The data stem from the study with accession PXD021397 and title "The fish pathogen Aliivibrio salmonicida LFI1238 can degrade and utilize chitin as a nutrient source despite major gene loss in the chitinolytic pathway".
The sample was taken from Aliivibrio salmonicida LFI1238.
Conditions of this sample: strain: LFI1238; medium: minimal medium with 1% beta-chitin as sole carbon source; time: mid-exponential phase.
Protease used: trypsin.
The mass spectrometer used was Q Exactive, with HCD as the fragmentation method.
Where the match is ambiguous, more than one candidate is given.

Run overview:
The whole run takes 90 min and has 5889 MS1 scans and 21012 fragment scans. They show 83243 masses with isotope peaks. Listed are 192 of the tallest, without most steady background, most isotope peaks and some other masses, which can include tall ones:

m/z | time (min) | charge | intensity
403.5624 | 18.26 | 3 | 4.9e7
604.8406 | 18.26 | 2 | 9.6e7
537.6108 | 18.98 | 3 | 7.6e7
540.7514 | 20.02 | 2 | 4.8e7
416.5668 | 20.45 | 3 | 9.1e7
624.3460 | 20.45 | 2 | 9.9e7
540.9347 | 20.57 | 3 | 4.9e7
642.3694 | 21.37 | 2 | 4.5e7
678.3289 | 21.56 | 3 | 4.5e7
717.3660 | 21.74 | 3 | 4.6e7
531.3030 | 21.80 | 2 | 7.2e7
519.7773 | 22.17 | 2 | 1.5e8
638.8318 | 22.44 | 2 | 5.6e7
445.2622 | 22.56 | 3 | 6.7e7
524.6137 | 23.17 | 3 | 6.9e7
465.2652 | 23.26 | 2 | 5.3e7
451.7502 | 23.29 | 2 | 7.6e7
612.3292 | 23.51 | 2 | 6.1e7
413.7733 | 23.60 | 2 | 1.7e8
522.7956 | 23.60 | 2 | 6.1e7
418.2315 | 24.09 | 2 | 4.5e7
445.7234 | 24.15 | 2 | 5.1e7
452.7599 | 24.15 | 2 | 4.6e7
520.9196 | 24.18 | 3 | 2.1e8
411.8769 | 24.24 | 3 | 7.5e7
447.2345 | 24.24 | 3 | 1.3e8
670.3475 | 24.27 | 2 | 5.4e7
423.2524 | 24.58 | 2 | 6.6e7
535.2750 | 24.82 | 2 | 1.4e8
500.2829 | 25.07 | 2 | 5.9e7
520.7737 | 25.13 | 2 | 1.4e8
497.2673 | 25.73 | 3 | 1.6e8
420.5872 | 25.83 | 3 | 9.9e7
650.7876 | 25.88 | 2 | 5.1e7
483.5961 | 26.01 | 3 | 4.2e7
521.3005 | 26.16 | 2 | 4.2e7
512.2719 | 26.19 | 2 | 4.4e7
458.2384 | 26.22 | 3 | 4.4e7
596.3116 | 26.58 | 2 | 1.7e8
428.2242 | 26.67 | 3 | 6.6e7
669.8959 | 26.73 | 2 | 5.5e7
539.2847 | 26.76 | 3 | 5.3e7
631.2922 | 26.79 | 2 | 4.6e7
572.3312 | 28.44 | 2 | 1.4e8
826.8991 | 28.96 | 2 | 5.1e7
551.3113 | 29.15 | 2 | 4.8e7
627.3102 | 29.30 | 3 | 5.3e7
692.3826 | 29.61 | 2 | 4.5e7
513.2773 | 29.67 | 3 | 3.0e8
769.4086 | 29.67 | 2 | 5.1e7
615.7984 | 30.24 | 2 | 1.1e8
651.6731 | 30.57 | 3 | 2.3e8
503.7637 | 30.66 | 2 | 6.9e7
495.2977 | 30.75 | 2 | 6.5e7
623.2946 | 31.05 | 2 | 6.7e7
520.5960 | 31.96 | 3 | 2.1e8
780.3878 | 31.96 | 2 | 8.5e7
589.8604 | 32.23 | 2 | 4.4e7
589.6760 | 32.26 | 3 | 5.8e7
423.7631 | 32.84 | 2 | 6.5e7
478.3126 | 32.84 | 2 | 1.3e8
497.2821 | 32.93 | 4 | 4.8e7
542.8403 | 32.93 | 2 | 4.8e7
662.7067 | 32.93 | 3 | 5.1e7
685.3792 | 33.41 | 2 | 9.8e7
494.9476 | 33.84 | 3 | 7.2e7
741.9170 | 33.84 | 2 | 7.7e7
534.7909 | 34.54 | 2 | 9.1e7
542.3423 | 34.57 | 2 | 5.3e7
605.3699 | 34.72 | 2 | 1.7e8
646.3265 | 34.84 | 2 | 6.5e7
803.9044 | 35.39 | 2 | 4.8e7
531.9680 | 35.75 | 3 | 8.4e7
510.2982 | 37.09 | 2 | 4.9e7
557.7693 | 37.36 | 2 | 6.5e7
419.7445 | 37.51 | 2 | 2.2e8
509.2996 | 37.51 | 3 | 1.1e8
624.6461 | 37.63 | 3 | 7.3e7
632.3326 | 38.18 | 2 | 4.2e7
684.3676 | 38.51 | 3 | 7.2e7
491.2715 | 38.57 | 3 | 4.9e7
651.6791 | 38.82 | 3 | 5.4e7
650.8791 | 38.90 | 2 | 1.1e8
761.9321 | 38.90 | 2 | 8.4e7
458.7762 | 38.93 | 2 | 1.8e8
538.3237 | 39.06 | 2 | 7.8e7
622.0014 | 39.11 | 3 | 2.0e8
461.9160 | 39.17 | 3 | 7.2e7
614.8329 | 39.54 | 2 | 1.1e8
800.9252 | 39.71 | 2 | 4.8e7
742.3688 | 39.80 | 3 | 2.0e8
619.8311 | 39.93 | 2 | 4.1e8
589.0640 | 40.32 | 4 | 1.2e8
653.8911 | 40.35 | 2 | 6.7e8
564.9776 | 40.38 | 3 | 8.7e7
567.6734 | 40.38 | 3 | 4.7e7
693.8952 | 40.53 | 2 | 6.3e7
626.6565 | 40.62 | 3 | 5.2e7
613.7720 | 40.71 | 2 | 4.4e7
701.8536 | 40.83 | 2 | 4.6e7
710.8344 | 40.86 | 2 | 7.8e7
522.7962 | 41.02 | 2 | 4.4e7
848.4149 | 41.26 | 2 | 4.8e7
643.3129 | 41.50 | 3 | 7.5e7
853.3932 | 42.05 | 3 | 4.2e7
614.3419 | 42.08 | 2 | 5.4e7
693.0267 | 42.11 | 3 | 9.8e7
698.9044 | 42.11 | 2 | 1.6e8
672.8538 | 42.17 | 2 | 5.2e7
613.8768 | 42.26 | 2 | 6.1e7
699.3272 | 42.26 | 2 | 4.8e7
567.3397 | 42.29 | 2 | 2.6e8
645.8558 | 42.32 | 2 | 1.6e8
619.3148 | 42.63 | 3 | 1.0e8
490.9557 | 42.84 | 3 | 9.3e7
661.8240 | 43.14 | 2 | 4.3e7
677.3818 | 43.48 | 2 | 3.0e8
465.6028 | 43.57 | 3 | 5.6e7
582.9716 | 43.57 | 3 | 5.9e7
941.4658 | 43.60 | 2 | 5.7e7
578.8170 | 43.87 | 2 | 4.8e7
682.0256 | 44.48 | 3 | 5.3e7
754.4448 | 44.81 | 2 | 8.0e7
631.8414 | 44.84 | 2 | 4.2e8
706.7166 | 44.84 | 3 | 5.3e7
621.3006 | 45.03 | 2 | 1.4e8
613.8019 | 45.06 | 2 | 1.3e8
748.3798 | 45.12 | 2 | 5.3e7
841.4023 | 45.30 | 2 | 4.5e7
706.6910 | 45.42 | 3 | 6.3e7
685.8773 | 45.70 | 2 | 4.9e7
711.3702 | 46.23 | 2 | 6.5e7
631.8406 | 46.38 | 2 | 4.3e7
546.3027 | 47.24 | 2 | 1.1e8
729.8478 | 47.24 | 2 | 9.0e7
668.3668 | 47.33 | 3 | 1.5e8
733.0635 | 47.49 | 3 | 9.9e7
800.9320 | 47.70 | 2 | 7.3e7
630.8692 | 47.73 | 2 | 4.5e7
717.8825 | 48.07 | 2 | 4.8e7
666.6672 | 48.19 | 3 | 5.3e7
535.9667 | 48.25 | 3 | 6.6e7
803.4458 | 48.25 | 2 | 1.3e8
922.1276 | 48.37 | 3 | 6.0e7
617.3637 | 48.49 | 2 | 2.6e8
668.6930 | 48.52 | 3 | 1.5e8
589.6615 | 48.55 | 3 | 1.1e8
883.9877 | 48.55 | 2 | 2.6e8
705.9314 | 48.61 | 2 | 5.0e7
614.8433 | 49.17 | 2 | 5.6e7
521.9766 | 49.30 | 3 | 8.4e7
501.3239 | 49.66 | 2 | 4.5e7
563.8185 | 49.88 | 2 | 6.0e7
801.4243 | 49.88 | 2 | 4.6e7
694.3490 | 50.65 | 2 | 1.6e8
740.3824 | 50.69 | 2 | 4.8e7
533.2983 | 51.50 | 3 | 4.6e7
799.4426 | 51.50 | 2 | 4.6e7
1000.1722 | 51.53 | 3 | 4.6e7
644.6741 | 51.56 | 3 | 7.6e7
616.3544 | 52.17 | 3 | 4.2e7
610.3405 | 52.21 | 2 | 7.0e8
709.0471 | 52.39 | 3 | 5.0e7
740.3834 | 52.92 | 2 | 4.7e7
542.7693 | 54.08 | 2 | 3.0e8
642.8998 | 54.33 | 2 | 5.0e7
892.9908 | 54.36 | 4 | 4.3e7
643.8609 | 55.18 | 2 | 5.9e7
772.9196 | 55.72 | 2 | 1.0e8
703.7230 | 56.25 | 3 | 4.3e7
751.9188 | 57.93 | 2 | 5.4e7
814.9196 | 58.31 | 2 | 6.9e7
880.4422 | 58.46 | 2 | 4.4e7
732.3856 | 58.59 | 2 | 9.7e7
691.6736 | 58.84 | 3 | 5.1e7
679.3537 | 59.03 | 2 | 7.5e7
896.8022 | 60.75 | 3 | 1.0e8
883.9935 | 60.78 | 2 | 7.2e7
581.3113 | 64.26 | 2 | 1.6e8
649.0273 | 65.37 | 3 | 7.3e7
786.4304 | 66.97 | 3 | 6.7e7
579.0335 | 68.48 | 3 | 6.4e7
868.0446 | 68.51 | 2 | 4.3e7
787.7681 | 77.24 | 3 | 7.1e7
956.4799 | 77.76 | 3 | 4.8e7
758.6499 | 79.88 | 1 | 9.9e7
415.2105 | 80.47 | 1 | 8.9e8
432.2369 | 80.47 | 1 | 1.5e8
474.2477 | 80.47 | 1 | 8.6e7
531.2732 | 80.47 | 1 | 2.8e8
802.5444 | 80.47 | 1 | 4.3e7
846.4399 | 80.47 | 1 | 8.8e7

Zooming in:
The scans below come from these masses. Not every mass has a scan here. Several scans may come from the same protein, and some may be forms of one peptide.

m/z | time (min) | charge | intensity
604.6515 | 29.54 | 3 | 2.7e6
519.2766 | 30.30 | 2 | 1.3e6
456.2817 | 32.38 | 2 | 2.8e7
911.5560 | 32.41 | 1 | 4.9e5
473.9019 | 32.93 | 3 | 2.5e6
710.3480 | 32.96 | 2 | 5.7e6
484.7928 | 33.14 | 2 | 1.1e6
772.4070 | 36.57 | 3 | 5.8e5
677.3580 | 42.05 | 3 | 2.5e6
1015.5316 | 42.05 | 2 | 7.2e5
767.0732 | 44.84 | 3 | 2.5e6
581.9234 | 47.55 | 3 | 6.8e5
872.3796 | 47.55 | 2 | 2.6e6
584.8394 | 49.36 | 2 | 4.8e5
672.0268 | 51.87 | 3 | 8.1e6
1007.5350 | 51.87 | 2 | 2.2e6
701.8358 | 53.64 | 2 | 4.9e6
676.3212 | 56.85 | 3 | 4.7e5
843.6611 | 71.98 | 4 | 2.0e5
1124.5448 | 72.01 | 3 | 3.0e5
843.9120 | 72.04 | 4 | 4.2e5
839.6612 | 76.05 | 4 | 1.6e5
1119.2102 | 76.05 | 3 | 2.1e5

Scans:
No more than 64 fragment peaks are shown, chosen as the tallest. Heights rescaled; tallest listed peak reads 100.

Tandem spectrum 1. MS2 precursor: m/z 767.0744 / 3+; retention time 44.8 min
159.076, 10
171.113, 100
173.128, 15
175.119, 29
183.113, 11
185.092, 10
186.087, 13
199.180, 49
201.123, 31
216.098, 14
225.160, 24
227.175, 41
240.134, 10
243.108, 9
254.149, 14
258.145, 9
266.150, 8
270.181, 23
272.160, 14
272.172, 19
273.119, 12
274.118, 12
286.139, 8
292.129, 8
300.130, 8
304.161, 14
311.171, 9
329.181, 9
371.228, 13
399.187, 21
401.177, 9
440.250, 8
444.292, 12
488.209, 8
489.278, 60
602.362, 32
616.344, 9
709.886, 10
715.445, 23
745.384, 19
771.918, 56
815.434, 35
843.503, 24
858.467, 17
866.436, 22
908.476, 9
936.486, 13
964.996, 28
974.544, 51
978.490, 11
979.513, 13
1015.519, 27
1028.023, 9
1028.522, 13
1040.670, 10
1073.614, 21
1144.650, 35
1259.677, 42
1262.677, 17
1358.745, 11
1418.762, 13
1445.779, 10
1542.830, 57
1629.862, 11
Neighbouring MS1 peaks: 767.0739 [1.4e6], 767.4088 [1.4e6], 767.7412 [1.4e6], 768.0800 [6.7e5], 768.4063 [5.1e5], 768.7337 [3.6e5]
Peaks accounted for: [(175.119, "y1 +R"), (304.161, "y2 +E"), (489.278, "y4 +GK"), (602.362, "y5 +I"), (715.445, "y6 +L"), (843.503, "y7 +Q"), (974.544, "y8 +M"), (1073.614, "y9 +V"), (1144.650, "y10 +A"), (1259.677, "y11 +D"), (1358.745, "y12 +V"), (1445.779, "y13 +S"), (1542.830, "y14 +P"), (771.918, "y14 2+"), (1629.862, "y15 +S"), (815.434, "y15 2+"), (936.486, "y18 2+ +GGQ"), (964.996, "y19 2+ +G"), (1015.519, "y20 2+ +T"), (171.113, "b2 +VA"), (270.181, "b3 +V"), (371.228, "b4 +T"), (159.076, "internal TG"), (173.128, "internal VT-CO"), (183.113, "internal VT-H2O"), (185.092, "internal SP"), (186.087, "internal GQ"), (199.180, "internal LI-CO"), (201.123, "internal VT"), (216.098, "internal QS"), (227.175, "internal LI"), (240.134, "internal KE-H2O"), (243.108, "internal GGQ"), (254.149, "internal AVT-H2O"), (258.145, "internal KE"), (272.160, "internal AVT"), (273.119, "internal GQS"), (286.139, "internal VDA"), (300.130, "internal GGGQ"), (329.181, "internal AVTG"), (399.187, "internal PSVD")]
Top candidate: VAVTGGGQSPSVDAVMQLIGKER
Match probability: 99%
From: Glutamate--tRNA ligase (gltX, B6EJQ3)

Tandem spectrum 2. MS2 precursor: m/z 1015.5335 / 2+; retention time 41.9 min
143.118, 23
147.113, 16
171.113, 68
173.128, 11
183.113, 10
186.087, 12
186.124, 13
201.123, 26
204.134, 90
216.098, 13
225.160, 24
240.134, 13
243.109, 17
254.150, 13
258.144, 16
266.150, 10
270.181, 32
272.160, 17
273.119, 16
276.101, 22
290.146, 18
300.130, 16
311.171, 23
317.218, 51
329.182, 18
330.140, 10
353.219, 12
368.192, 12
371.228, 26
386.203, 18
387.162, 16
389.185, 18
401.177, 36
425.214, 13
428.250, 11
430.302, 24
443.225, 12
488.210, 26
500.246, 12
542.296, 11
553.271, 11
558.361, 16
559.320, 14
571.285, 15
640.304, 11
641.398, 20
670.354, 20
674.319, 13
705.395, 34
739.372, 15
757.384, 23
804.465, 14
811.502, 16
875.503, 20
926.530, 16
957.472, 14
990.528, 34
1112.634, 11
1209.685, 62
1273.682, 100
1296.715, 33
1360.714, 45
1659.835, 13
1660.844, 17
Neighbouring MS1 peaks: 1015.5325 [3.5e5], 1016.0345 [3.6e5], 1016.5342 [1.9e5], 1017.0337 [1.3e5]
Compared with scan 1, this peptide measures about 269.15 Da lighter. Recurring here: that scan's b2, b3 and b4. Moved by the same mass: scan 1's y8 to 705.395 (y6 here), y9 to 804.465 (y7 here), y10 to 875.503 (y8 here), y11 to 990.528 (y9 here), y14 to 1273.682 (y12 here).
Peaks accounted for: [(147.113, "y1 +K"), (204.134, "y2 +G"), (317.218, "y3 +I"), (430.302, "y4 +L"), (558.361, "y5 +Q"), (705.395, "y6 +M[+15.9949]"), (804.465, "y7 +V"), (875.503, "y8 +A"), (990.528, "y9 +D"), (1273.682, "y12 +PSV"), (1360.714, "y13 +S"), (1659.835, "y17"), (171.113, "b2 +VA"), (270.181, "b3 +V"), (371.228, "b4 +T"), (428.250, "b5 +G"), (542.296, "b7 +GG"), (670.354, "b8 +Q"), (757.384, "b9 +S"), (186.124, "y2-H2O"), (641.398, "y6-CH4SO"), (811.502, "y8-CH4SO"), (926.530, "y9-CH4SO"), (1112.634, "y11-CH4SO"), (1209.685, "y12-CH4SO"), (1296.715, "y13-CH4SO"), (353.219, "b4-H2O"), (739.372, "b9-H2O"), (143.118, "a2"), (173.128, "internal VT-CO"), (183.113, "internal VT-H2O"), (186.087, "internal GQ"), (201.123, "internal VT"), (216.098, "internal QS"), (240.134, "internal VTG-H2O"), (243.109, "internal GGQ"), (254.150, "internal AVT-H2O"), (258.144, "internal VTG"), (272.160, "internal AVT"), (273.119, "internal GQS"), (276.101, "internal M[+15.9949]Q"), (300.130, "internal GGGQ"), (329.182, "internal AVTG"), (330.140, "internal GGQS"), (389.185, "internal M[+15.9949]QL"), (1660.844, "y17 iso1")]
Top candidate: VAVTGGGQSPSVDAVM[+15.9949]QLIGK
Match probability: 99%
From: Glutamate--tRNA ligase (gltX, B6EJQ3)

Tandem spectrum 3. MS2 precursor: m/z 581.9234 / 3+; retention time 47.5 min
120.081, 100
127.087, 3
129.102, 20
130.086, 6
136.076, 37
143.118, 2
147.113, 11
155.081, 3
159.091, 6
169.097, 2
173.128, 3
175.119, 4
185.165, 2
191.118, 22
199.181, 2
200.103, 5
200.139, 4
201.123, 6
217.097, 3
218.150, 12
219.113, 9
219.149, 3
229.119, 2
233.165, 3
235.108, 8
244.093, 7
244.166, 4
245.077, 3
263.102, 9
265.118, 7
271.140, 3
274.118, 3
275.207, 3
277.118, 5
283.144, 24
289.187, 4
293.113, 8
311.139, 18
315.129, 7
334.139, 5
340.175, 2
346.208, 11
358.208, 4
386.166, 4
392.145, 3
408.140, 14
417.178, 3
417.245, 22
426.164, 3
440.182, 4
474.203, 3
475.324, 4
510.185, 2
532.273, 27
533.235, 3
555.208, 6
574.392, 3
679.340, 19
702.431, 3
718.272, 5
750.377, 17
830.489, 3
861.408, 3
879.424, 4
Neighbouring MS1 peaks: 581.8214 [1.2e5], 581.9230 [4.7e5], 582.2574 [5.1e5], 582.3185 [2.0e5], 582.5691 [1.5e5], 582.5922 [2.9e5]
Peaks accounted for: [(147.113, "y1 +K"), (218.150, "y2 +A"), (289.187, "y3 +A"), (346.208, "y4 +G"), (417.245, "y5 +A"), (532.273, "y6 +D"), (679.340, "y7 +F"), (340.175, "y7 2+"), (750.377, "y8 +A"), (879.424, "y9 +E"), (311.139, "b2 +YF"), (474.203, "b3 +Y"), (718.272, "b5 +ED"), (129.102, "y1-H2O"), (130.086, "y1-NH3"), (200.139, "y2-H2O"), (201.123, "y2-NH3"), (861.408, "y9-H2O"), (283.144, "a2"), (191.118, "internal AF-CO"), (200.103, "internal AGA"), (219.113, "internal AF"), (235.108, "internal DF-CO"), (244.093, "internal DAG"), (245.077, "internal ED"), (263.102, "internal DF"), (265.118, "internal YE-CO"), (271.140, "internal AGAA"), (277.118, "internal FE"), (293.113, "internal YE"), (315.129, "internal DAGA"), (334.139, "internal AFD"), (392.145, "internal EDF"), (408.140, "internal YED"), (440.182, "internal FYE"), (555.208, "internal FYED"), (120.081, "immonium F"), (136.076, "immonium Y")]
Top candidate: YFYEDFEAFDAGAAK
Match probability: 99%
From: Glutamate--tRNA ligase (gltX, B6EJQ3)

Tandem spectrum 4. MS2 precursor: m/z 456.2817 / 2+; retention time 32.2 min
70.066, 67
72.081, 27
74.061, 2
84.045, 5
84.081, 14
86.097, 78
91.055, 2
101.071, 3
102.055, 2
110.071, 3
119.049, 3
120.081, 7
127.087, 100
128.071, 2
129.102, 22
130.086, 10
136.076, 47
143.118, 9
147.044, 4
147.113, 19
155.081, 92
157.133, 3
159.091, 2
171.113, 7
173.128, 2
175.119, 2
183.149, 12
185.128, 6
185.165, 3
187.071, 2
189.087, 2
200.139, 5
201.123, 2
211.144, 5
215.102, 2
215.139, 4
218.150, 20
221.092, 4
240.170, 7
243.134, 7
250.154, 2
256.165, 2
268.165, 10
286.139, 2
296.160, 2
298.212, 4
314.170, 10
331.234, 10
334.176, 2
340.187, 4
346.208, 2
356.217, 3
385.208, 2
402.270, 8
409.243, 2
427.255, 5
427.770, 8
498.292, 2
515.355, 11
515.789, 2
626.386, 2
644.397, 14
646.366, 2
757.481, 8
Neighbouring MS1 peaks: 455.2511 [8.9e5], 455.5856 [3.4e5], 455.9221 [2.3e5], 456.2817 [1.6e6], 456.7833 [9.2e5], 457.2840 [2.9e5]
Peaks accounted for: [(147.113, "y1 +K"), (218.150, "y2 +A"), (331.234, "y3 +L"), (402.270, "y4 +A"), (515.355, "y5 +L"), (644.397, "y6 +E"), (757.481, "y7 +L"), (427.770, "y8 2+ +P"), (155.081, "b2 +GP"), (268.165, "b3 +L"), (129.102, "y1-H2O"), (130.086, "y1-NH3"), (200.139, "y2-H2O"), (201.123, "y2-NH3"), (626.386, "y6-H2O"), (250.154, "b3-H2O"), (127.087, "a2"), (240.170, "a3"), (157.133, "internal LA-CO"), (183.149, "internal PL-CO"), (185.128, "internal LA"), (211.144, "internal PL"), (215.139, "internal LE-CO"), (243.134, "internal LE"), (256.165, "internal ALA"), (296.160, "internal ELA-H2O"), (298.212, "internal LAL"), (314.170, "internal ELA"), (340.187, "internal PLE"), (356.217, "internal LEL"), (427.255, "internal LELA"), (70.066, "immonium P"), (84.045, "immonium E-H2O"), (84.081, "immonium K-NH3"), (86.097, "immonium L/I"), (102.055, "immonium E")]
Top candidate: GPLELALAK
Match probability: 99%
From: Glutamate--tRNA ligase (gltX, B6EJQ3)

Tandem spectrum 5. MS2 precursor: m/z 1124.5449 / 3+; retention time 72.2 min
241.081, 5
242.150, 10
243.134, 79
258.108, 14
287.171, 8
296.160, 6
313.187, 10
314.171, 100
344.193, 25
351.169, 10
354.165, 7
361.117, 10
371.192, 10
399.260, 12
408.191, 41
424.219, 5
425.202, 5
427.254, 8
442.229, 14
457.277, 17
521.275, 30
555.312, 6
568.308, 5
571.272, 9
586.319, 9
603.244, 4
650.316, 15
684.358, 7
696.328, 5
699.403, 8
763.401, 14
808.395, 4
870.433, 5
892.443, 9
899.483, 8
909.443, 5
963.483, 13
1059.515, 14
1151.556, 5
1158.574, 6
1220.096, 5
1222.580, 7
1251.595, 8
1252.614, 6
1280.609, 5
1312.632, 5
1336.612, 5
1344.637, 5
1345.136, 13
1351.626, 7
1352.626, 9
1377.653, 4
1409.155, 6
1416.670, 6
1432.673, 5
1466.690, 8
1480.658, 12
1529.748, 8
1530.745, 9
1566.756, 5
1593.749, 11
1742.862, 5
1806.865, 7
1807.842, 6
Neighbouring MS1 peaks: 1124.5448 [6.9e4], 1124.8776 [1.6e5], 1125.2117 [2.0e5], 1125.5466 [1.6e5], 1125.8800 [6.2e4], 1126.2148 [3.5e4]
Peaks accounted for: [(351.169, "y3 +M[+15.9949]GK"), (408.191, "y4 +G"), (521.275, "y5 +I"), (650.316, "y6 +E"), (763.401, "y7 +L"), (892.443, "y8 +E"), (963.483, "y9 +A"), (1222.580, "y11 +VC[+57.0215]"), (1351.626, "y12 +E"), (1480.658, "y13 +E"), (1593.749, "y14 +I"), (1806.865, "y16 +NV"), (1251.595, "y22 2+"), (1344.637, "y23 2+ +W"), (1409.155, "y24 2+ +E"), (243.134, "b2 +IE"), (314.171, "b3 +A"), (427.254, "b4 +L"), (555.312, "b5 +Q"), (684.358, "b6 +E"), (870.433, "b7 +W"), (287.171, "y3-CH4SO"), (344.193, "y4-CH4SO"), (457.277, "y5-CH4SO"), (586.319, "y6-CH4SO"), (699.403, "y7-CH4SO"), (899.483, "y9-CH4SO"), (1059.515, "y10-CH4SO"), (1158.574, "y11-CH4SO"), (1416.670, "y13-CH4SO"), (1529.748, "y14-CH4SO"), (1742.862, "y16-CH4SO"), (1312.632, "y23-CH4SO 2+"), (296.160, "b3-H2O"), (399.260, "a4"), (242.150, "internal LQ"), (258.108, "internal QE"), (313.187, "internal ALQ"), (361.117, "internal C[+57.0215]AE"), (371.192, "internal LQE"), (442.229, "internal EALQ"), (1345.136, "y23 2+ iso1"), (1352.626, "y12 iso1"), (1530.745, "y14-CH4SO iso1")]
Top candidate: IEALQEWTTENLHNVIEEVC[+57.0215]AELEIGM[+15.9949]GK
Match probability: 99%
From: Glutamate--tRNA ligase (gltX, B6EJQ3)

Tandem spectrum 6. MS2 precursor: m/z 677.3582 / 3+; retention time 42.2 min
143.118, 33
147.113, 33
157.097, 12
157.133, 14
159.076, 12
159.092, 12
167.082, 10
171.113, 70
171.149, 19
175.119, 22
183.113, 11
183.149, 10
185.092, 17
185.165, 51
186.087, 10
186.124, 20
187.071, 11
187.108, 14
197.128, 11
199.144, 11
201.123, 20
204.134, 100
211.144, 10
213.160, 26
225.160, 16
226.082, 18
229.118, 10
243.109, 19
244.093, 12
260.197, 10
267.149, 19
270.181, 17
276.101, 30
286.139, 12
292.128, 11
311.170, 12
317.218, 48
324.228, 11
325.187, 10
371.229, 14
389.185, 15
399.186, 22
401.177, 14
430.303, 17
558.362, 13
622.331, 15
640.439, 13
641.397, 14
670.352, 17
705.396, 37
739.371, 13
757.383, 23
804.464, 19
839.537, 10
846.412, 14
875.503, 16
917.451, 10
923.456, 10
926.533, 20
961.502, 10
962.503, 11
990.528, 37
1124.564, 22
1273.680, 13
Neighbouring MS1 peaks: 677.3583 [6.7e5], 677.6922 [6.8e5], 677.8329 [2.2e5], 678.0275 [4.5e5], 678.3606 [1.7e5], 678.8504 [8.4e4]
Same neutral mass as scan 2, at another charge and at about the same time. Recurring here: scan 2's y3, y4, y5, y6, y7, y8, y9 and y12.
Peaks accounted for: [(147.113, "y1 +K"), (204.134, "y2 +G"), (317.218, "y3 +I"), (430.303, "y4 +L"), (558.362, "y5 +Q"), (705.396, "y6 +M[+15.9949]"), (804.464, "y7 +V"), (875.503, "y8 +A"), (990.528, "y9 +D"), (1273.680, "y12 +PSV"), (171.113, "b2 +VA"), (270.181, "b3 +V"), (371.229, "b4 +T"), (670.352, "b8"), (757.383, "b9 +S"), (186.124, "y2-H2O"), (187.108, "y2-NH3"), (641.397, "y6-CH4SO"), (926.533, "y9-CH4SO"), (739.371, "b9-H2O"), (923.456, "b11-H2O"), (143.118, "a2"), (157.097, "internal SP-CO"), (159.076, "internal TG"), (167.082, "internal SP-H2O"), (183.113, "internal VT-H2O"), (185.092, "internal SP"), (186.087, "internal GQ"), (187.071, "internal DA"), (201.123, "internal VT"), (243.109, "internal GGQ"), (276.101, "internal M[+15.9949]Q"), (286.139, "internal VDA"), (389.185, "internal M[+15.9949]QL"), (399.186, "internal PSVD")]
Top candidate: VAVTGGGQSPSVDAVM[+15.9949]QLIGK
Match probability: 99%
From: Glutamate--tRNA ligase (gltX, B6EJQ3)

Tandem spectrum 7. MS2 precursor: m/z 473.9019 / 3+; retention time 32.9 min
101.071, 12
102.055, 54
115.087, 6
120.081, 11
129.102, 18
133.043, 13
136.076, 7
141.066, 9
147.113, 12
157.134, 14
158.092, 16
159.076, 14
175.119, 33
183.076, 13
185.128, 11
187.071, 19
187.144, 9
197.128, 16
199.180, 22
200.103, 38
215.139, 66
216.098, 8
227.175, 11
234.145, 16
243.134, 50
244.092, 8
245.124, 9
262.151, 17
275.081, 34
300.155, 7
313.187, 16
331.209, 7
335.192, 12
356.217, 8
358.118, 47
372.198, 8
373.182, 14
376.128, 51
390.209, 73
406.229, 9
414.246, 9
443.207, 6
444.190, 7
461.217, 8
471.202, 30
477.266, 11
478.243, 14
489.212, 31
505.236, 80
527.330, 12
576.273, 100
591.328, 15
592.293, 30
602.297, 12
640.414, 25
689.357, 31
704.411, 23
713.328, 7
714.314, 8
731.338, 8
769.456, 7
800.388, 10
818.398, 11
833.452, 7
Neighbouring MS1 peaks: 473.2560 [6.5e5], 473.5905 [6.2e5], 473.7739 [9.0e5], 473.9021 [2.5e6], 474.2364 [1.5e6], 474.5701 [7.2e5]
Peaks accounted for: [(175.119, "y1 +R"), (262.151, "y2 +S"), (390.209, "y3 +Q"), (505.236, "y4 +D"), (576.273, "y5 +A"), (689.357, "y6 +L"), (818.398, "y7 +E"), (275.081, "b2 +C[+57.0215]N"), (376.128, "b3 +T"), (489.212, "b4 +L"), (602.297, "b5 +I"), (731.338, "b6 +E"), (158.092, "y1-NH3"), (245.124, "y2-NH3"), (372.198, "y3-H2O"), (373.182, "y3-NH3"), (800.388, "y7-H2O"), (358.118, "b3-H2O"), (471.202, "b4-H2O"), (713.328, "b6-H2O"), (714.314, "b6-NH3"), (133.043, "a1"), (461.217, "a4"), (157.134, "internal LA-CO"), (159.076, "internal AD-CO"), (185.128, "internal LA"), (187.071, "internal AD"), (187.144, "internal TL-CO"), (197.128, "internal TL-H2O"), (199.180, "internal LI-CO"), (215.139, "internal TL"), (216.098, "internal NT"), (227.175, "internal LI"), (243.134, "internal IE"), (244.092, "internal DQ"), (300.155, "internal LAD"), (356.217, "internal LIE"), (101.071, "immonium Q"), (102.055, "immonium E")]
Top candidate: C[+57.0215]NTLIELADQSR
Match probability: 99%
From: Glutamate--tRNA ligase (gltX, B6EJQ3)
Probable second peptide in the scan: AQILADTLDAATSK, charge 3, m/z 473.26; its peaks: y1 147.113, b2 200.103, y2 234.145, b3 313.187, y3 335.192, y4 406.229, y5 477.266, y6 592.293

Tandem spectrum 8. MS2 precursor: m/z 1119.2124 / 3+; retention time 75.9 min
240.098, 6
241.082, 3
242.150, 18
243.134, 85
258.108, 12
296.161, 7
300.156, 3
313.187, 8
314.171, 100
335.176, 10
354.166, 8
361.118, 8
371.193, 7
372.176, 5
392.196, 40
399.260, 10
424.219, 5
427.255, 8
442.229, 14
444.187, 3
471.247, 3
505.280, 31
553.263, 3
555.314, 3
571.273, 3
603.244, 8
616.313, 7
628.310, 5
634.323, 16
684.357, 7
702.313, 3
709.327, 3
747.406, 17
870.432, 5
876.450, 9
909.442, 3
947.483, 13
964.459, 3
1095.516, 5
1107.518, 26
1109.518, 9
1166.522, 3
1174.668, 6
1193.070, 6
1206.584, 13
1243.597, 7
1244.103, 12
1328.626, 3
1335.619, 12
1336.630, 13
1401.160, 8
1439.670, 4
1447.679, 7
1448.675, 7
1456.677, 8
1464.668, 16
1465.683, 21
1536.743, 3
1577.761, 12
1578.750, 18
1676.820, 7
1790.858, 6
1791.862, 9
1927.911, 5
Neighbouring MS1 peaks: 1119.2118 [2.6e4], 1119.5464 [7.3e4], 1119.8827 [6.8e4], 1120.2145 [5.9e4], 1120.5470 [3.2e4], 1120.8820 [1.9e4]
Against scan 5, this peptide measures about 16.00 Da lighter. Recurring here: scan 5's b2, b3, b4, b5, b6 and b7. Shifted by that mass: scan 5's y3 to 335.176, y4 to 392.196, y5 to 505.280, y6 to 634.323, y7 to 747.406.
Peaks accounted for: [(335.176, "y3 +MGK"), (392.196, "y4 +G"), (505.280, "y5 +I"), (634.323, "y6 +E"), (747.406, "y7 +L"), (876.450, "y8 +E"), (947.483, "y9 +A"), (1107.518, "y10 +C[+57.0215]"), (1206.584, "y11 +V"), (1335.619, "y12 +E"), (1464.668, "y13 +E"), (1577.761, "y14 +I"), (1676.820, "y15 +V"), (1790.858, "y16 +N"), (1927.911, "y17 +H"), (964.459, "y17 2+"), (1193.070, "y21 2+"), (1243.597, "y22 2+ +T"), (1336.630, "y23 2+ +W"), (1401.160, "y24 2+ +E"), (243.134, "b2 +IE"), (314.171, "b3 +A"), (427.255, "b4 +L"), (555.314, "b5 +Q"), (684.357, "b6 +E"), (870.432, "b7 +W"), (616.313, "y6-H2O"), (1456.677, "y25-NH3 2+"), (296.161, "b3-H2O"), (399.260, "a4"), (240.098, "internal QE-H2O"), (242.150, "internal LQ"), (258.108, "internal QE"), (300.156, "internal EIG"), (313.187, "internal ALQ"), (354.166, "internal IEE-H2O"), (361.118, "internal C[+57.0215]AE"), (371.193, "internal LQE"), (372.176, "internal IEE"), (442.229, "internal EALQ"), (444.187, "internal QEW"), (471.247, "internal VIEE"), (1244.103, "y22 2+ iso1"), (1465.683, "y13 iso1"), (1791.862, "y16 iso1")]
Top candidate: IEALQEWTTENLHNVIEEVC[+57.0215]AELEIGMGK
Match probability: 99%
From: Glutamate--tRNA ligase (gltX, B6EJQ3)

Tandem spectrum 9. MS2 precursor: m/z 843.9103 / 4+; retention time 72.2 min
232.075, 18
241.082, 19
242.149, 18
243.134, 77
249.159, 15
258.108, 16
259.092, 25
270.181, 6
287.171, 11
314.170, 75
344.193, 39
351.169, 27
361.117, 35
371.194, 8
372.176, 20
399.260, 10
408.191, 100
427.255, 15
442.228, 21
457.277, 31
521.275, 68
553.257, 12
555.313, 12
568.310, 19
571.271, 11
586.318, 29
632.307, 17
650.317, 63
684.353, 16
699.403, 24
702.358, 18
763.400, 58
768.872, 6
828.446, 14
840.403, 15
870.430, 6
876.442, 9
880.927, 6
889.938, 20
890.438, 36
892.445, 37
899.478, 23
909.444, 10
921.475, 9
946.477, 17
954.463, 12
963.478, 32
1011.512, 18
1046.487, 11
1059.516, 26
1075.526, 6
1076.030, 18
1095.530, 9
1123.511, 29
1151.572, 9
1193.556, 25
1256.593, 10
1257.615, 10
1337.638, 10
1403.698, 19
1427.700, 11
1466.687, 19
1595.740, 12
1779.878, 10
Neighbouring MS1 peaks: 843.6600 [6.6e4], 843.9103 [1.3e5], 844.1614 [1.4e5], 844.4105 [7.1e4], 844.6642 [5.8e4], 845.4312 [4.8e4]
Peaks accounted for: [(351.169, "y3 +M[+15.9949]GK"), (408.191, "y4 +G"), (521.275, "y5 +I"), (650.317, "y6 +E"), (763.400, "y7 +L"), (892.445, "y8 +E"), (963.478, "y9 +A"), (1123.511, "y10 +C[+57.0215]"), (243.134, "b2 +IE"), (314.170, "b3 +A"), (427.255, "b4 +L"), (555.313, "b5 +Q"), (684.353, "b6 +E"), (870.430, "b7 +W"), (840.403, "b14 2+"), (889.938, "b15 2+ +V"), (946.477, "b16 2+ +I"), (1075.526, "b18 2+ +EE"), (287.171, "y3-CH4SO"), (344.193, "y4-CH4SO"), (457.277, "y5-CH4SO"), (586.318, "y6-CH4SO"), (632.307, "y6-H2O"), (699.403, "y7-CH4SO"), (828.446, "y8-CH4SO"), (899.478, "y9-CH4SO"), (1059.516, "y10-CH4SO"), (553.257, "y10-H2O 2+"), (954.463, "b8-NH3"), (880.927, "b15-H2O 2+"), (399.260, "a4"), (232.075, "internal C[+57.0215]A"), (241.082, "internal EE-H2O"), (242.149, "internal LQ"), (258.108, "internal QE"), (259.092, "internal EE"), (361.117, "internal C[+57.0215]AE"), (371.194, "internal LQE"), (372.176, "internal IEE"), (442.228, "internal EALQ"), (890.438, "b15 2+ iso1"), (1076.030, "b18 2+ iso1")]
Top candidate: IEALQEWTTENLHNVIEEVC[+57.0215]AELEIGM[+15.9949]GK selected as M+1
Match probability: 99%
From: Glutamate--tRNA ligase (gltX, B6EJQ3)

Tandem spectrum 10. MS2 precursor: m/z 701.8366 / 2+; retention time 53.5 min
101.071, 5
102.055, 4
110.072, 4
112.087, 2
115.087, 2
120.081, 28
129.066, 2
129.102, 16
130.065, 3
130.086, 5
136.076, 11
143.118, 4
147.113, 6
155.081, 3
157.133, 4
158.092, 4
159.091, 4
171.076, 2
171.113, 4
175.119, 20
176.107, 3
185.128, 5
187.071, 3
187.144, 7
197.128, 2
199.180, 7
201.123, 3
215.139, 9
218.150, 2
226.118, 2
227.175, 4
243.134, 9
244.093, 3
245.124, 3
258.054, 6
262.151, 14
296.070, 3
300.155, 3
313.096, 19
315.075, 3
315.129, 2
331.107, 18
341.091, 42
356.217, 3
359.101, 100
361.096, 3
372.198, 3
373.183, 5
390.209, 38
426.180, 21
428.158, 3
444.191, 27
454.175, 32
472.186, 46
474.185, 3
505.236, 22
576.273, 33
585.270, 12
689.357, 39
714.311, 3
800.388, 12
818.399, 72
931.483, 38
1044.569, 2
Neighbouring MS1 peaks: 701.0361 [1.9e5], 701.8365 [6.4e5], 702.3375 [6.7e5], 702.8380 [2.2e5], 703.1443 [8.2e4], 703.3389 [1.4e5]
Compared with scan 7, the neutral mass is about 17.03 Da lighter. Recurring here: that scan's y1, y2, y3, y4, y5, y6 and y7. Moved by the same mass: scan 7's b2 to 258.054, b3 to 359.101, b4 to 472.186, b5 to 585.270, b6 to 714.311.
Peaks accounted for: [(175.119, "y1 +R"), (262.151, "y2 +S"), (390.209, "y3 +Q"), (505.236, "y4 +D"), (576.273, "y5 +A"), (689.357, "y6 +L"), (818.399, "y7 +E"), (931.483, "y8 +I"), (1044.569, "y9 +L"), (258.054, "b2 +C[+57.0215]N[-17.0265]"), (359.101, "b3 +T"), (472.186, "b4 +L"), (585.270, "b5 +I"), (714.311, "b6 +E"), (158.092, "y1-NH3"), (245.124, "y2-NH3"), (372.198, "y3-H2O"), (373.183, "y3-NH3"), (800.388, "y7-H2O"), (341.091, "b3-H2O"), (454.175, "b4-H2O"), (331.107, "a3"), (444.191, "a4"), (157.133, "internal LA-CO"), (185.128, "internal LA"), (187.071, "internal AD"), (187.144, "internal TL-CO"), (197.128, "internal TL-H2O"), (199.180, "internal LI-CO"), (215.139, "internal TL"), (227.175, "internal LI"), (243.134, "internal IE"), (244.093, "internal DQ"), (300.155, "internal LAD"), (315.129, "internal ADQ"), (356.217, "internal LIE"), (101.071, "immonium Q"), (102.055, "immonium E"), (112.087, "immonium R-NH3")]
Top candidate: C[+57.0215]N[-17.0265]TLIELADQSR
Match probability: 75%
From: Glutamate--tRNA ligase (gltX, B6EJQ3), if the peptide is right

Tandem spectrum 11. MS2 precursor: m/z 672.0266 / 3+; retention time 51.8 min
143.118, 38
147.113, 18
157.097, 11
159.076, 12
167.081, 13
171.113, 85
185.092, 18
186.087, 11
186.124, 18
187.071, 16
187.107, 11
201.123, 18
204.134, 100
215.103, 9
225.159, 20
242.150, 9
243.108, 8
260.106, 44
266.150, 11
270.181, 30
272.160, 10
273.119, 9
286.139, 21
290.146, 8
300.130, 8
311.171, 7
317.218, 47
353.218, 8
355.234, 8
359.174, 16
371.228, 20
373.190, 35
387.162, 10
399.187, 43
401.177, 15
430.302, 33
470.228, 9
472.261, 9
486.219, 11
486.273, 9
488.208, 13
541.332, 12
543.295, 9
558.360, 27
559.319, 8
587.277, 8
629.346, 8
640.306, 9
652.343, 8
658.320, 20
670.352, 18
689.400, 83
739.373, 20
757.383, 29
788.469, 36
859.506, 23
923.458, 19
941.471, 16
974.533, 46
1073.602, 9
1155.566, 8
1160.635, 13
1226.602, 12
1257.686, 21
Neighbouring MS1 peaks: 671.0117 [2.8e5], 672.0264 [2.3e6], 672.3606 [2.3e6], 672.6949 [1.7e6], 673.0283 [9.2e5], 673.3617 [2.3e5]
Relative to scan 2, this peptide measures about 15.99 Da lighter. Recurring here: that scan's b4, b8, b9, y1, y2, y3, y4 and y5. Moved by the same mass: that scan's y6 to 689.400, y7 to 788.469, y8 to 859.506, y9 to 974.533, y12 to 1257.686.
Peaks accounted for: [(147.113, "y1 +K"), (204.134, "y2 +G"), (317.218, "y3 +I"), (430.302, "y4 +L"), (558.360, "y5 +Q"), (689.400, "y6 +M"), (788.469, "y7 +V"), (859.506, "y8 +A"), (974.533, "y9 +D"), (1073.602, "y10 +V"), (1160.635, "y11 +S"), (1257.686, "y12 +P"), (629.346, "y12 2+"), (171.113, "b2 +VA"), (270.181, "b3 +V"), (371.228, "b4 +T"), (670.352, "b8"), (757.383, "b9 +S"), (941.471, "b11 +PS"), (1155.566, "b13 +VD"), (1226.602, "b14 +A"), (186.124, "y2-H2O"), (187.107, "y2-NH3"), (541.332, "y5-NH3"), (353.218, "b4-H2O"), (652.343, "b8-H2O"), (739.373, "b9-H2O"), (923.458, "b11-H2O"), (143.118, "a2"), (157.097, "internal SP-CO"), (159.076, "internal TG"), (167.081, "internal SP-H2O"), (185.092, "internal SP"), (186.087, "internal GQ"), (187.071, "internal DA"), (201.123, "internal VT"), (215.103, "internal VD"), (242.150, "internal QL"), (243.108, "internal GGQ"), (260.106, "internal MQ"), (272.160, "internal AVT"), (273.119, "internal GQS"), (286.139, "internal VDA"), (300.130, "internal GGGQ"), (355.234, "internal QLI"), (359.174, "internal VMQ"), (373.190, "internal MQL"), (399.187, "internal PSVD"), (472.261, "internal VMQL"), (486.273, "internal MQLI")]
Top candidate: VAVTGGGQSPSVDAVMQLIGK
Match probability: 99%
From: Glutamate--tRNA ligase (gltX, B6EJQ3)

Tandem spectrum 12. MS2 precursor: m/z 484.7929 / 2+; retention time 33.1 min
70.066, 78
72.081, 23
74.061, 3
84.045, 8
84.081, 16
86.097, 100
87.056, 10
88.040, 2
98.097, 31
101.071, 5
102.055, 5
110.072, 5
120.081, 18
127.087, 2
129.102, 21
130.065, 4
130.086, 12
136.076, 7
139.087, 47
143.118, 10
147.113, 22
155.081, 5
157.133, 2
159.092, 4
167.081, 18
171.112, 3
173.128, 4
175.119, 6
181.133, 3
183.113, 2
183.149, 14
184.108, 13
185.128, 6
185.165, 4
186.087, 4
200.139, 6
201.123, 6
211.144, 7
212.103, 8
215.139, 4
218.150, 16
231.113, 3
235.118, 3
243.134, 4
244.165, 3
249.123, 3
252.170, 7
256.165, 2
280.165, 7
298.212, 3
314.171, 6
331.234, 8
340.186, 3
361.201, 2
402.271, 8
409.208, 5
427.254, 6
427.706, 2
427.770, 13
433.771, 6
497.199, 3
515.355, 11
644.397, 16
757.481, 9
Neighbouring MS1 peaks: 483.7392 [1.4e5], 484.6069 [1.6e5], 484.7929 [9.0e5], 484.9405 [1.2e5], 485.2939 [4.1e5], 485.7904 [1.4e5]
Relative to scan 4, the neutral mass is about 57.02 Da heavier. Recurring here: scan 4's y1, y2, y3, y4, y5, y6, y7 and y8 2+. Moved by the same mass: scan 4's b2 to 212.103.
Peaks accounted for: [(147.113, "y1 +K"), (218.150, "y2 +A"), (331.234, "y3 +L"), (402.271, "y4 +A"), (515.355, "y5 +L"), (644.397, "y6 +E"), (757.481, "y7 +L"), (427.770, "y8 2+ +P"), (212.103, "b2 +[+57.0215]-GP"), (129.102, "y1-H2O"), (130.086, "y1-NH3"), (200.139, "y2-H2O"), (201.123, "y2-NH3"), (87.056, "a1"), (184.108, "a2"), (157.133, "internal LA-CO"), (183.149, "internal PL-CO"), (185.128, "internal LA"), (211.144, "internal PL"), (215.139, "internal LE-CO"), (243.134, "internal LE"), (256.165, "internal ALA"), (298.212, "internal LAL"), (314.171, "internal ELA"), (340.186, "internal PLE"), (427.254, "internal LELA"), (70.066, "immonium P"), (84.045, "immonium E-H2O"), (84.081, "immonium K-NH3"), (86.097, "immonium L/I"), (102.055, "immonium E")]
Top candidate: [+57.0215]-GPLELALAK
Match probability: 90%
From: Glutamate--tRNA ligase (gltX, B6EJQ3)

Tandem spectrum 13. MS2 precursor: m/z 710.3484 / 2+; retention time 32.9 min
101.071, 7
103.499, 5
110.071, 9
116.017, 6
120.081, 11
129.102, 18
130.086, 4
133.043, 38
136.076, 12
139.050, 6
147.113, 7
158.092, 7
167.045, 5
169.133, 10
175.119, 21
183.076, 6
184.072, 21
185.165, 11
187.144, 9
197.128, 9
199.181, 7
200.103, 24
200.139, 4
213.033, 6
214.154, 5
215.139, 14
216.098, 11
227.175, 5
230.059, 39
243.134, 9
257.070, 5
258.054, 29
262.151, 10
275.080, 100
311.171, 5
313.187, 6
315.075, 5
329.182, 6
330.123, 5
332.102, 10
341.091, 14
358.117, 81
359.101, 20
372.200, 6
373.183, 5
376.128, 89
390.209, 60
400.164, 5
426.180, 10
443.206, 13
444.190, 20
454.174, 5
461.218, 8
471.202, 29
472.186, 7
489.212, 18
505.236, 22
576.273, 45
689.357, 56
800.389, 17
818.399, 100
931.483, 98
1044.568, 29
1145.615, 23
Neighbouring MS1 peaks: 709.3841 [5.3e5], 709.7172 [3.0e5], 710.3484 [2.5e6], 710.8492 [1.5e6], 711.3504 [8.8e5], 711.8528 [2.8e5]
Same neutral mass as scan 7, in a different charge state and at about the same time. Recurring here: scan 7's b4, y1, y2, y3, y4, y5, y6 and y7.
Peaks accounted for: [(175.119, "y1 +R"), (262.151, "y2 +S"), (390.209, "y3 +Q"), (505.236, "y4 +D"), (576.273, "y5 +A"), (689.357, "y6 +L"), (818.399, "y7 +E"), (931.483, "y8 +I"), (1044.568, "y9 +L"), (1145.615, "y10 +T"), (275.080, "b2 +C[+57.0215]N"), (376.128, "b3 +T"), (489.212, "b4 +L"), (158.092, "y1-NH3"), (372.200, "y3-H2O"), (373.183, "y3-NH3"), (800.389, "y7-H2O"), (257.070, "b2-H2O"), (258.054, "b2-NH3"), (358.117, "b3-H2O"), (359.101, "b3-NH3"), (471.202, "b4-H2O"), (472.186, "b4-NH3"), (133.043, "a1"), (461.218, "a4"), (187.144, "internal TL-CO"), (197.128, "internal TL-H2O"), (199.181, "internal LI-CO"), (215.139, "internal TL"), (216.098, "internal NT"), (227.175, "internal LI"), (243.134, "internal IE"), (311.171, "internal NTL-H2O"), (329.182, "internal NTL"), (101.071, "immonium Q")]
Top candidate: C[+57.0215]NTLIELADQSR
Match probability: 99%
From: Glutamate--tRNA ligase (gltX, B6EJQ3)

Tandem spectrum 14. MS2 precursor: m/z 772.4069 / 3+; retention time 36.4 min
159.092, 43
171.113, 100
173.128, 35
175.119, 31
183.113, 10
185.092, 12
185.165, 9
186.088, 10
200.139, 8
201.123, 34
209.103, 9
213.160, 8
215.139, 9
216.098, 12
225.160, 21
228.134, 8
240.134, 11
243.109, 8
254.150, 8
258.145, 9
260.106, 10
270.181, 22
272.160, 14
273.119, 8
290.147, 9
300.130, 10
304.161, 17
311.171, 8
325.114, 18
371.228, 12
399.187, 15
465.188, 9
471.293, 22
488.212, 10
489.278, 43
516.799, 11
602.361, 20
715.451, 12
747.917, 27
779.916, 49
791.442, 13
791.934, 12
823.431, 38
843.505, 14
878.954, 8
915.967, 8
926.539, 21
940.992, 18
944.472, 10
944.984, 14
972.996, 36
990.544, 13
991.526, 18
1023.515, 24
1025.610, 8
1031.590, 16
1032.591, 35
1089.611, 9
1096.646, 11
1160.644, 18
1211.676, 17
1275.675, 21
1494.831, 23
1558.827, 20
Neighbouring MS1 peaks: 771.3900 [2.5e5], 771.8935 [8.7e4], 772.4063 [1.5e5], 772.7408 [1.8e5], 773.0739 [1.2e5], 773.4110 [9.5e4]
Compared with scan 1, this peptide measures about 16.00 Da heavier. The peaks in common include scan 1's b3, b4, y1, y2, y4, y5, y6 and y7. Shifted by that mass: scan 1's y8 to 990.544, y9 to 1089.611, y10 to 1160.644, y11 to 1275.675, y14 to 1558.827.
Peaks accounted for: [(175.119, "y1 +R"), (304.161, "y2 +E"), (489.278, "y4 +GK"), (602.361, "y5 +I"), (715.451, "y6 +L"), (843.505, "y7 +Q"), (990.544, "y8 +M[+15.9949]"), (1089.611, "y9 +V"), (1160.644, "y10 +A"), (1275.675, "y11 +D"), (1558.827, "y14 +PSV"), (779.916, "y14 2+"), (823.431, "y15 2+ +S"), (915.967, "y17 2+ +GQ"), (972.996, "y19 2+ +GG"), (1023.515, "y20 2+ +T"), (171.113, "b2 +VA"), (270.181, "b3 +V"), (371.228, "b4 +T"), (926.539, "y8-CH4SO"), (1025.610, "y9-CH4SO"), (1096.646, "y10-CH4SO"), (1211.676, "y11-CH4SO"), (1494.831, "y14-CH4SO"), (747.917, "y14-CH4SO 2+"), (878.954, "y16-NH3 2+"), (940.992, "y19-CH4SO 2+"), (173.128, "internal VT-CO"), (183.113, "internal VT-H2O"), (185.092, "internal SP"), (186.088, "internal GQ"), (201.123, "internal VT"), (216.098, "internal QS"), (240.134, "internal KE-H2O"), (243.109, "internal GGQ"), (254.150, "internal AVT-H2O"), (258.145, "internal KE"), (272.160, "internal AVT"), (273.119, "internal GQS"), (300.130, "internal GGGQ"), (399.187, "internal PSVD")]
Top candidate: VAVTGGGQSPSVDAVM[+15.9949]QLIGKER
Match probability: 99%
From: Glutamate--tRNA ligase (gltX, B6EJQ3)

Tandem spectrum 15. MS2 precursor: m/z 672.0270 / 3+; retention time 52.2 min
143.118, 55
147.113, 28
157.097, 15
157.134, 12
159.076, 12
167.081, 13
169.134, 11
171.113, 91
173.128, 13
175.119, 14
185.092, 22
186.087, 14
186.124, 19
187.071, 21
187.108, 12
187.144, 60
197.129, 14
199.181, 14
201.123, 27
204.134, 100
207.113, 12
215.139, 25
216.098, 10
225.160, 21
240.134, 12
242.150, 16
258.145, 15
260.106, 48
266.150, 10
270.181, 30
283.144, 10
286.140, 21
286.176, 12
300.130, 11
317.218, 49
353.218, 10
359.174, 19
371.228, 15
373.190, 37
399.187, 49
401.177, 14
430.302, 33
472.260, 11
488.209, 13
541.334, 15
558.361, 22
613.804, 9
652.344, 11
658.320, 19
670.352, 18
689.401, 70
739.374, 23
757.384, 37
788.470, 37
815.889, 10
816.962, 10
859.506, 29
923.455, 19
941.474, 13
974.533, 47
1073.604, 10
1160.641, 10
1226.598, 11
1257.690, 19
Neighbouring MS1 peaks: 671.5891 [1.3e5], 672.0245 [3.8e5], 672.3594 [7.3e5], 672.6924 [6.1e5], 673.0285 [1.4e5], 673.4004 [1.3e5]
Same precursor as scan 11 and at about the same time. The peaks in common include that scan's y5, y6, y7, y8, y9, y10, y11 and y12.
Peaks accounted for: [(147.113, "y1 +K"), (204.134, "y2 +G"), (317.218, "y3 +I"), (430.302, "y4 +L"), (558.361, "y5 +Q"), (689.401, "y6 +M"), (788.470, "y7 +V"), (859.506, "y8 +A"), (974.533, "y9 +D"), (1073.604, "y10 +V"), (1160.641, "y11 +S"), (1257.690, "y12 +P"), (171.113, "b2 +VA"), (270.181, "b3 +V"), (371.228, "b4 +T"), (670.352, "b8"), (757.384, "b9 +S"), (941.474, "b11 +PS"), (1226.598, "b14 +VDA"), (186.124, "y2-H2O"), (187.108, "y2-NH3"), (541.334, "y5-NH3"), (353.218, "b4-H2O"), (652.344, "b8-H2O"), (739.374, "b9-H2O"), (923.455, "b11-H2O"), (143.118, "a2"), (157.097, "internal SP-CO"), (159.076, "internal TG"), (167.081, "internal SP-H2O"), (173.128, "internal VT-CO"), (185.092, "internal SP"), (186.087, "internal GQ"), (187.071, "internal DA"), (201.123, "internal VT"), (216.098, "internal QS"), (240.134, "internal VTG-H2O"), (242.150, "internal QL"), (258.145, "internal VTG"), (260.106, "internal MQ"), (286.140, "internal VDA"), (300.130, "internal GGGQ"), (359.174, "internal VMQ"), (373.190, "internal MQL"), (399.187, "internal PSVD"), (472.260, "internal VMQL")]
Top candidate: VAVTGGGQSPSVDAVMQLIGK
Match probability: 99%
From: Glutamate--tRNA ligase (gltX, B6EJQ3)

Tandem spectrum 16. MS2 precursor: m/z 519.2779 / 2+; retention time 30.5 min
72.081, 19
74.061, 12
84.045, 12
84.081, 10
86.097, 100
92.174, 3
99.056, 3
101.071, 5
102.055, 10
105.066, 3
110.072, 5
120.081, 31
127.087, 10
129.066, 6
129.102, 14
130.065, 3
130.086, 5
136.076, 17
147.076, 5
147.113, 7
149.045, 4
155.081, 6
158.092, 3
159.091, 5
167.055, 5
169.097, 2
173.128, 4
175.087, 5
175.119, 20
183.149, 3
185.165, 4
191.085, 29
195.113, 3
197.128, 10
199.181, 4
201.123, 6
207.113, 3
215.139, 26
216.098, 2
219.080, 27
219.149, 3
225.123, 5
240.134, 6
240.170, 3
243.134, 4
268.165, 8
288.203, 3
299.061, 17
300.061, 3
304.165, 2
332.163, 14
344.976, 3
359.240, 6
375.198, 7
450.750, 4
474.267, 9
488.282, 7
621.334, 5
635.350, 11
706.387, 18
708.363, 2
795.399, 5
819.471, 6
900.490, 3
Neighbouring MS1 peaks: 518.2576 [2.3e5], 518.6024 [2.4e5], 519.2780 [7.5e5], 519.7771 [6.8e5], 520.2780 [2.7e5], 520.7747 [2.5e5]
Peaks accounted for: [(175.119, "y1 +R"), (375.198, "y3 +AE"), (488.282, "y4 +I"), (635.350, "y5 +F"), (706.387, "y6 +A"), (819.471, "y7 +L"), (219.080, "b2 +M[+15.9949]A"), (332.163, "b3 +L"), (158.092, "y1-NH3"), (155.081, "b2-CH4SO"), (268.165, "b3-CH4SO"), (191.085, "a2"), (84.045, "immonium E-H2O"), (86.097, "immonium L/I"), (102.055, "immonium E"), (120.081, "immonium F")]
Top candidate: M[+15.9949]ALAFIAER
Match probability: 99%
From: Glutamate--tRNA ligase (gltX, B6EJQ3)
Probable second peptide in the scan: ELSSFDALR, charge 2, m/z 519.27; its peaks: b2 243.134, y2 288.203, y3 359.240, y4 474.267, y5 621.334, y6 708.363, y7 795.399

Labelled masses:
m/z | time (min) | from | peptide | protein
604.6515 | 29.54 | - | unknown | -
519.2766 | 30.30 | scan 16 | M[+15.9949]ALAFIAER | gltX
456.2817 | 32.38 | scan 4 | GPLELALAK | gltX
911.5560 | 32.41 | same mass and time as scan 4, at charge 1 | GPLELALAK | gltX
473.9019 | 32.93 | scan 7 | C[+57.0215]NTLIELADQSR | gltX
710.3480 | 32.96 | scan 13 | C[+57.0215]NTLIELADQSR | gltX
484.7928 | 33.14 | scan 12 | [+57.0215]-GPLELALAK | gltX
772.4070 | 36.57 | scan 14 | VAVTGGGQSPSVDAVM[+15.9949]QLIGKER | gltX
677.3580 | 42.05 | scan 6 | VAVTGGGQSPSVDAVM[+15.9949]QLIGK | gltX
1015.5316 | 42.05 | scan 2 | VAVTGGGQSPSVDAVM[+15.9949]QLIGK | gltX
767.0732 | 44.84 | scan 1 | VAVTGGGQSPSVDAVMQLIGKER | gltX
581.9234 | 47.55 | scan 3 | YFYEDFEAFDAGAAK | gltX
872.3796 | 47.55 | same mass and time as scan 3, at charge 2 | YFYEDFEAFDAGAAK | gltX
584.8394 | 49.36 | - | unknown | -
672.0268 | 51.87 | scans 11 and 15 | VAVTGGGQSPSVDAVMQLIGK | gltX
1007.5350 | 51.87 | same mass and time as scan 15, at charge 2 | VAVTGGGQSPSVDAVMQLIGK | gltX
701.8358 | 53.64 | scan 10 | C[+57.0215]N[-17.0265]TLIELADQSR (uncertain) | gltX, if the peptide is right
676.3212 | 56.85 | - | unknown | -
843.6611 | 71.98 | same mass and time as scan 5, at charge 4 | IEALQEWTTENLHNVIEEVC[+57.0215]AELEIGM[+15.9949]GK | gltX
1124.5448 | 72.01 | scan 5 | IEALQEWTTENLHNVIEEVC[+57.0215]AELEIGM[+15.9949]GK | gltX
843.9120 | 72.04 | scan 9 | IEALQEWTTENLHNVIEEVC[+57.0215]AELEIGM[+15.9949]GK selected as M+1 | gltX
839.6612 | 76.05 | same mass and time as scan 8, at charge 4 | IEALQEWTTENLHNVIEEVC[+57.0215]AELEIGMGK | gltX
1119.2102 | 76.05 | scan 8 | IEALQEWTTENLHNVIEEVC[+57.0215]AELEIGMGK | gltX

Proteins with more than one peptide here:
- Scans 1, 2, 3, 4, 5, 6, 7, 8, 9, 11, 12, 13, 14, 15 and 16: 7 peptides of Glutamate--tRNA ligase (gltX, B6EJQ3). These scans cover residues 354-380, 389-426, 433-455 and 462-470 of its 474 residues. Scan 10 may belong here too.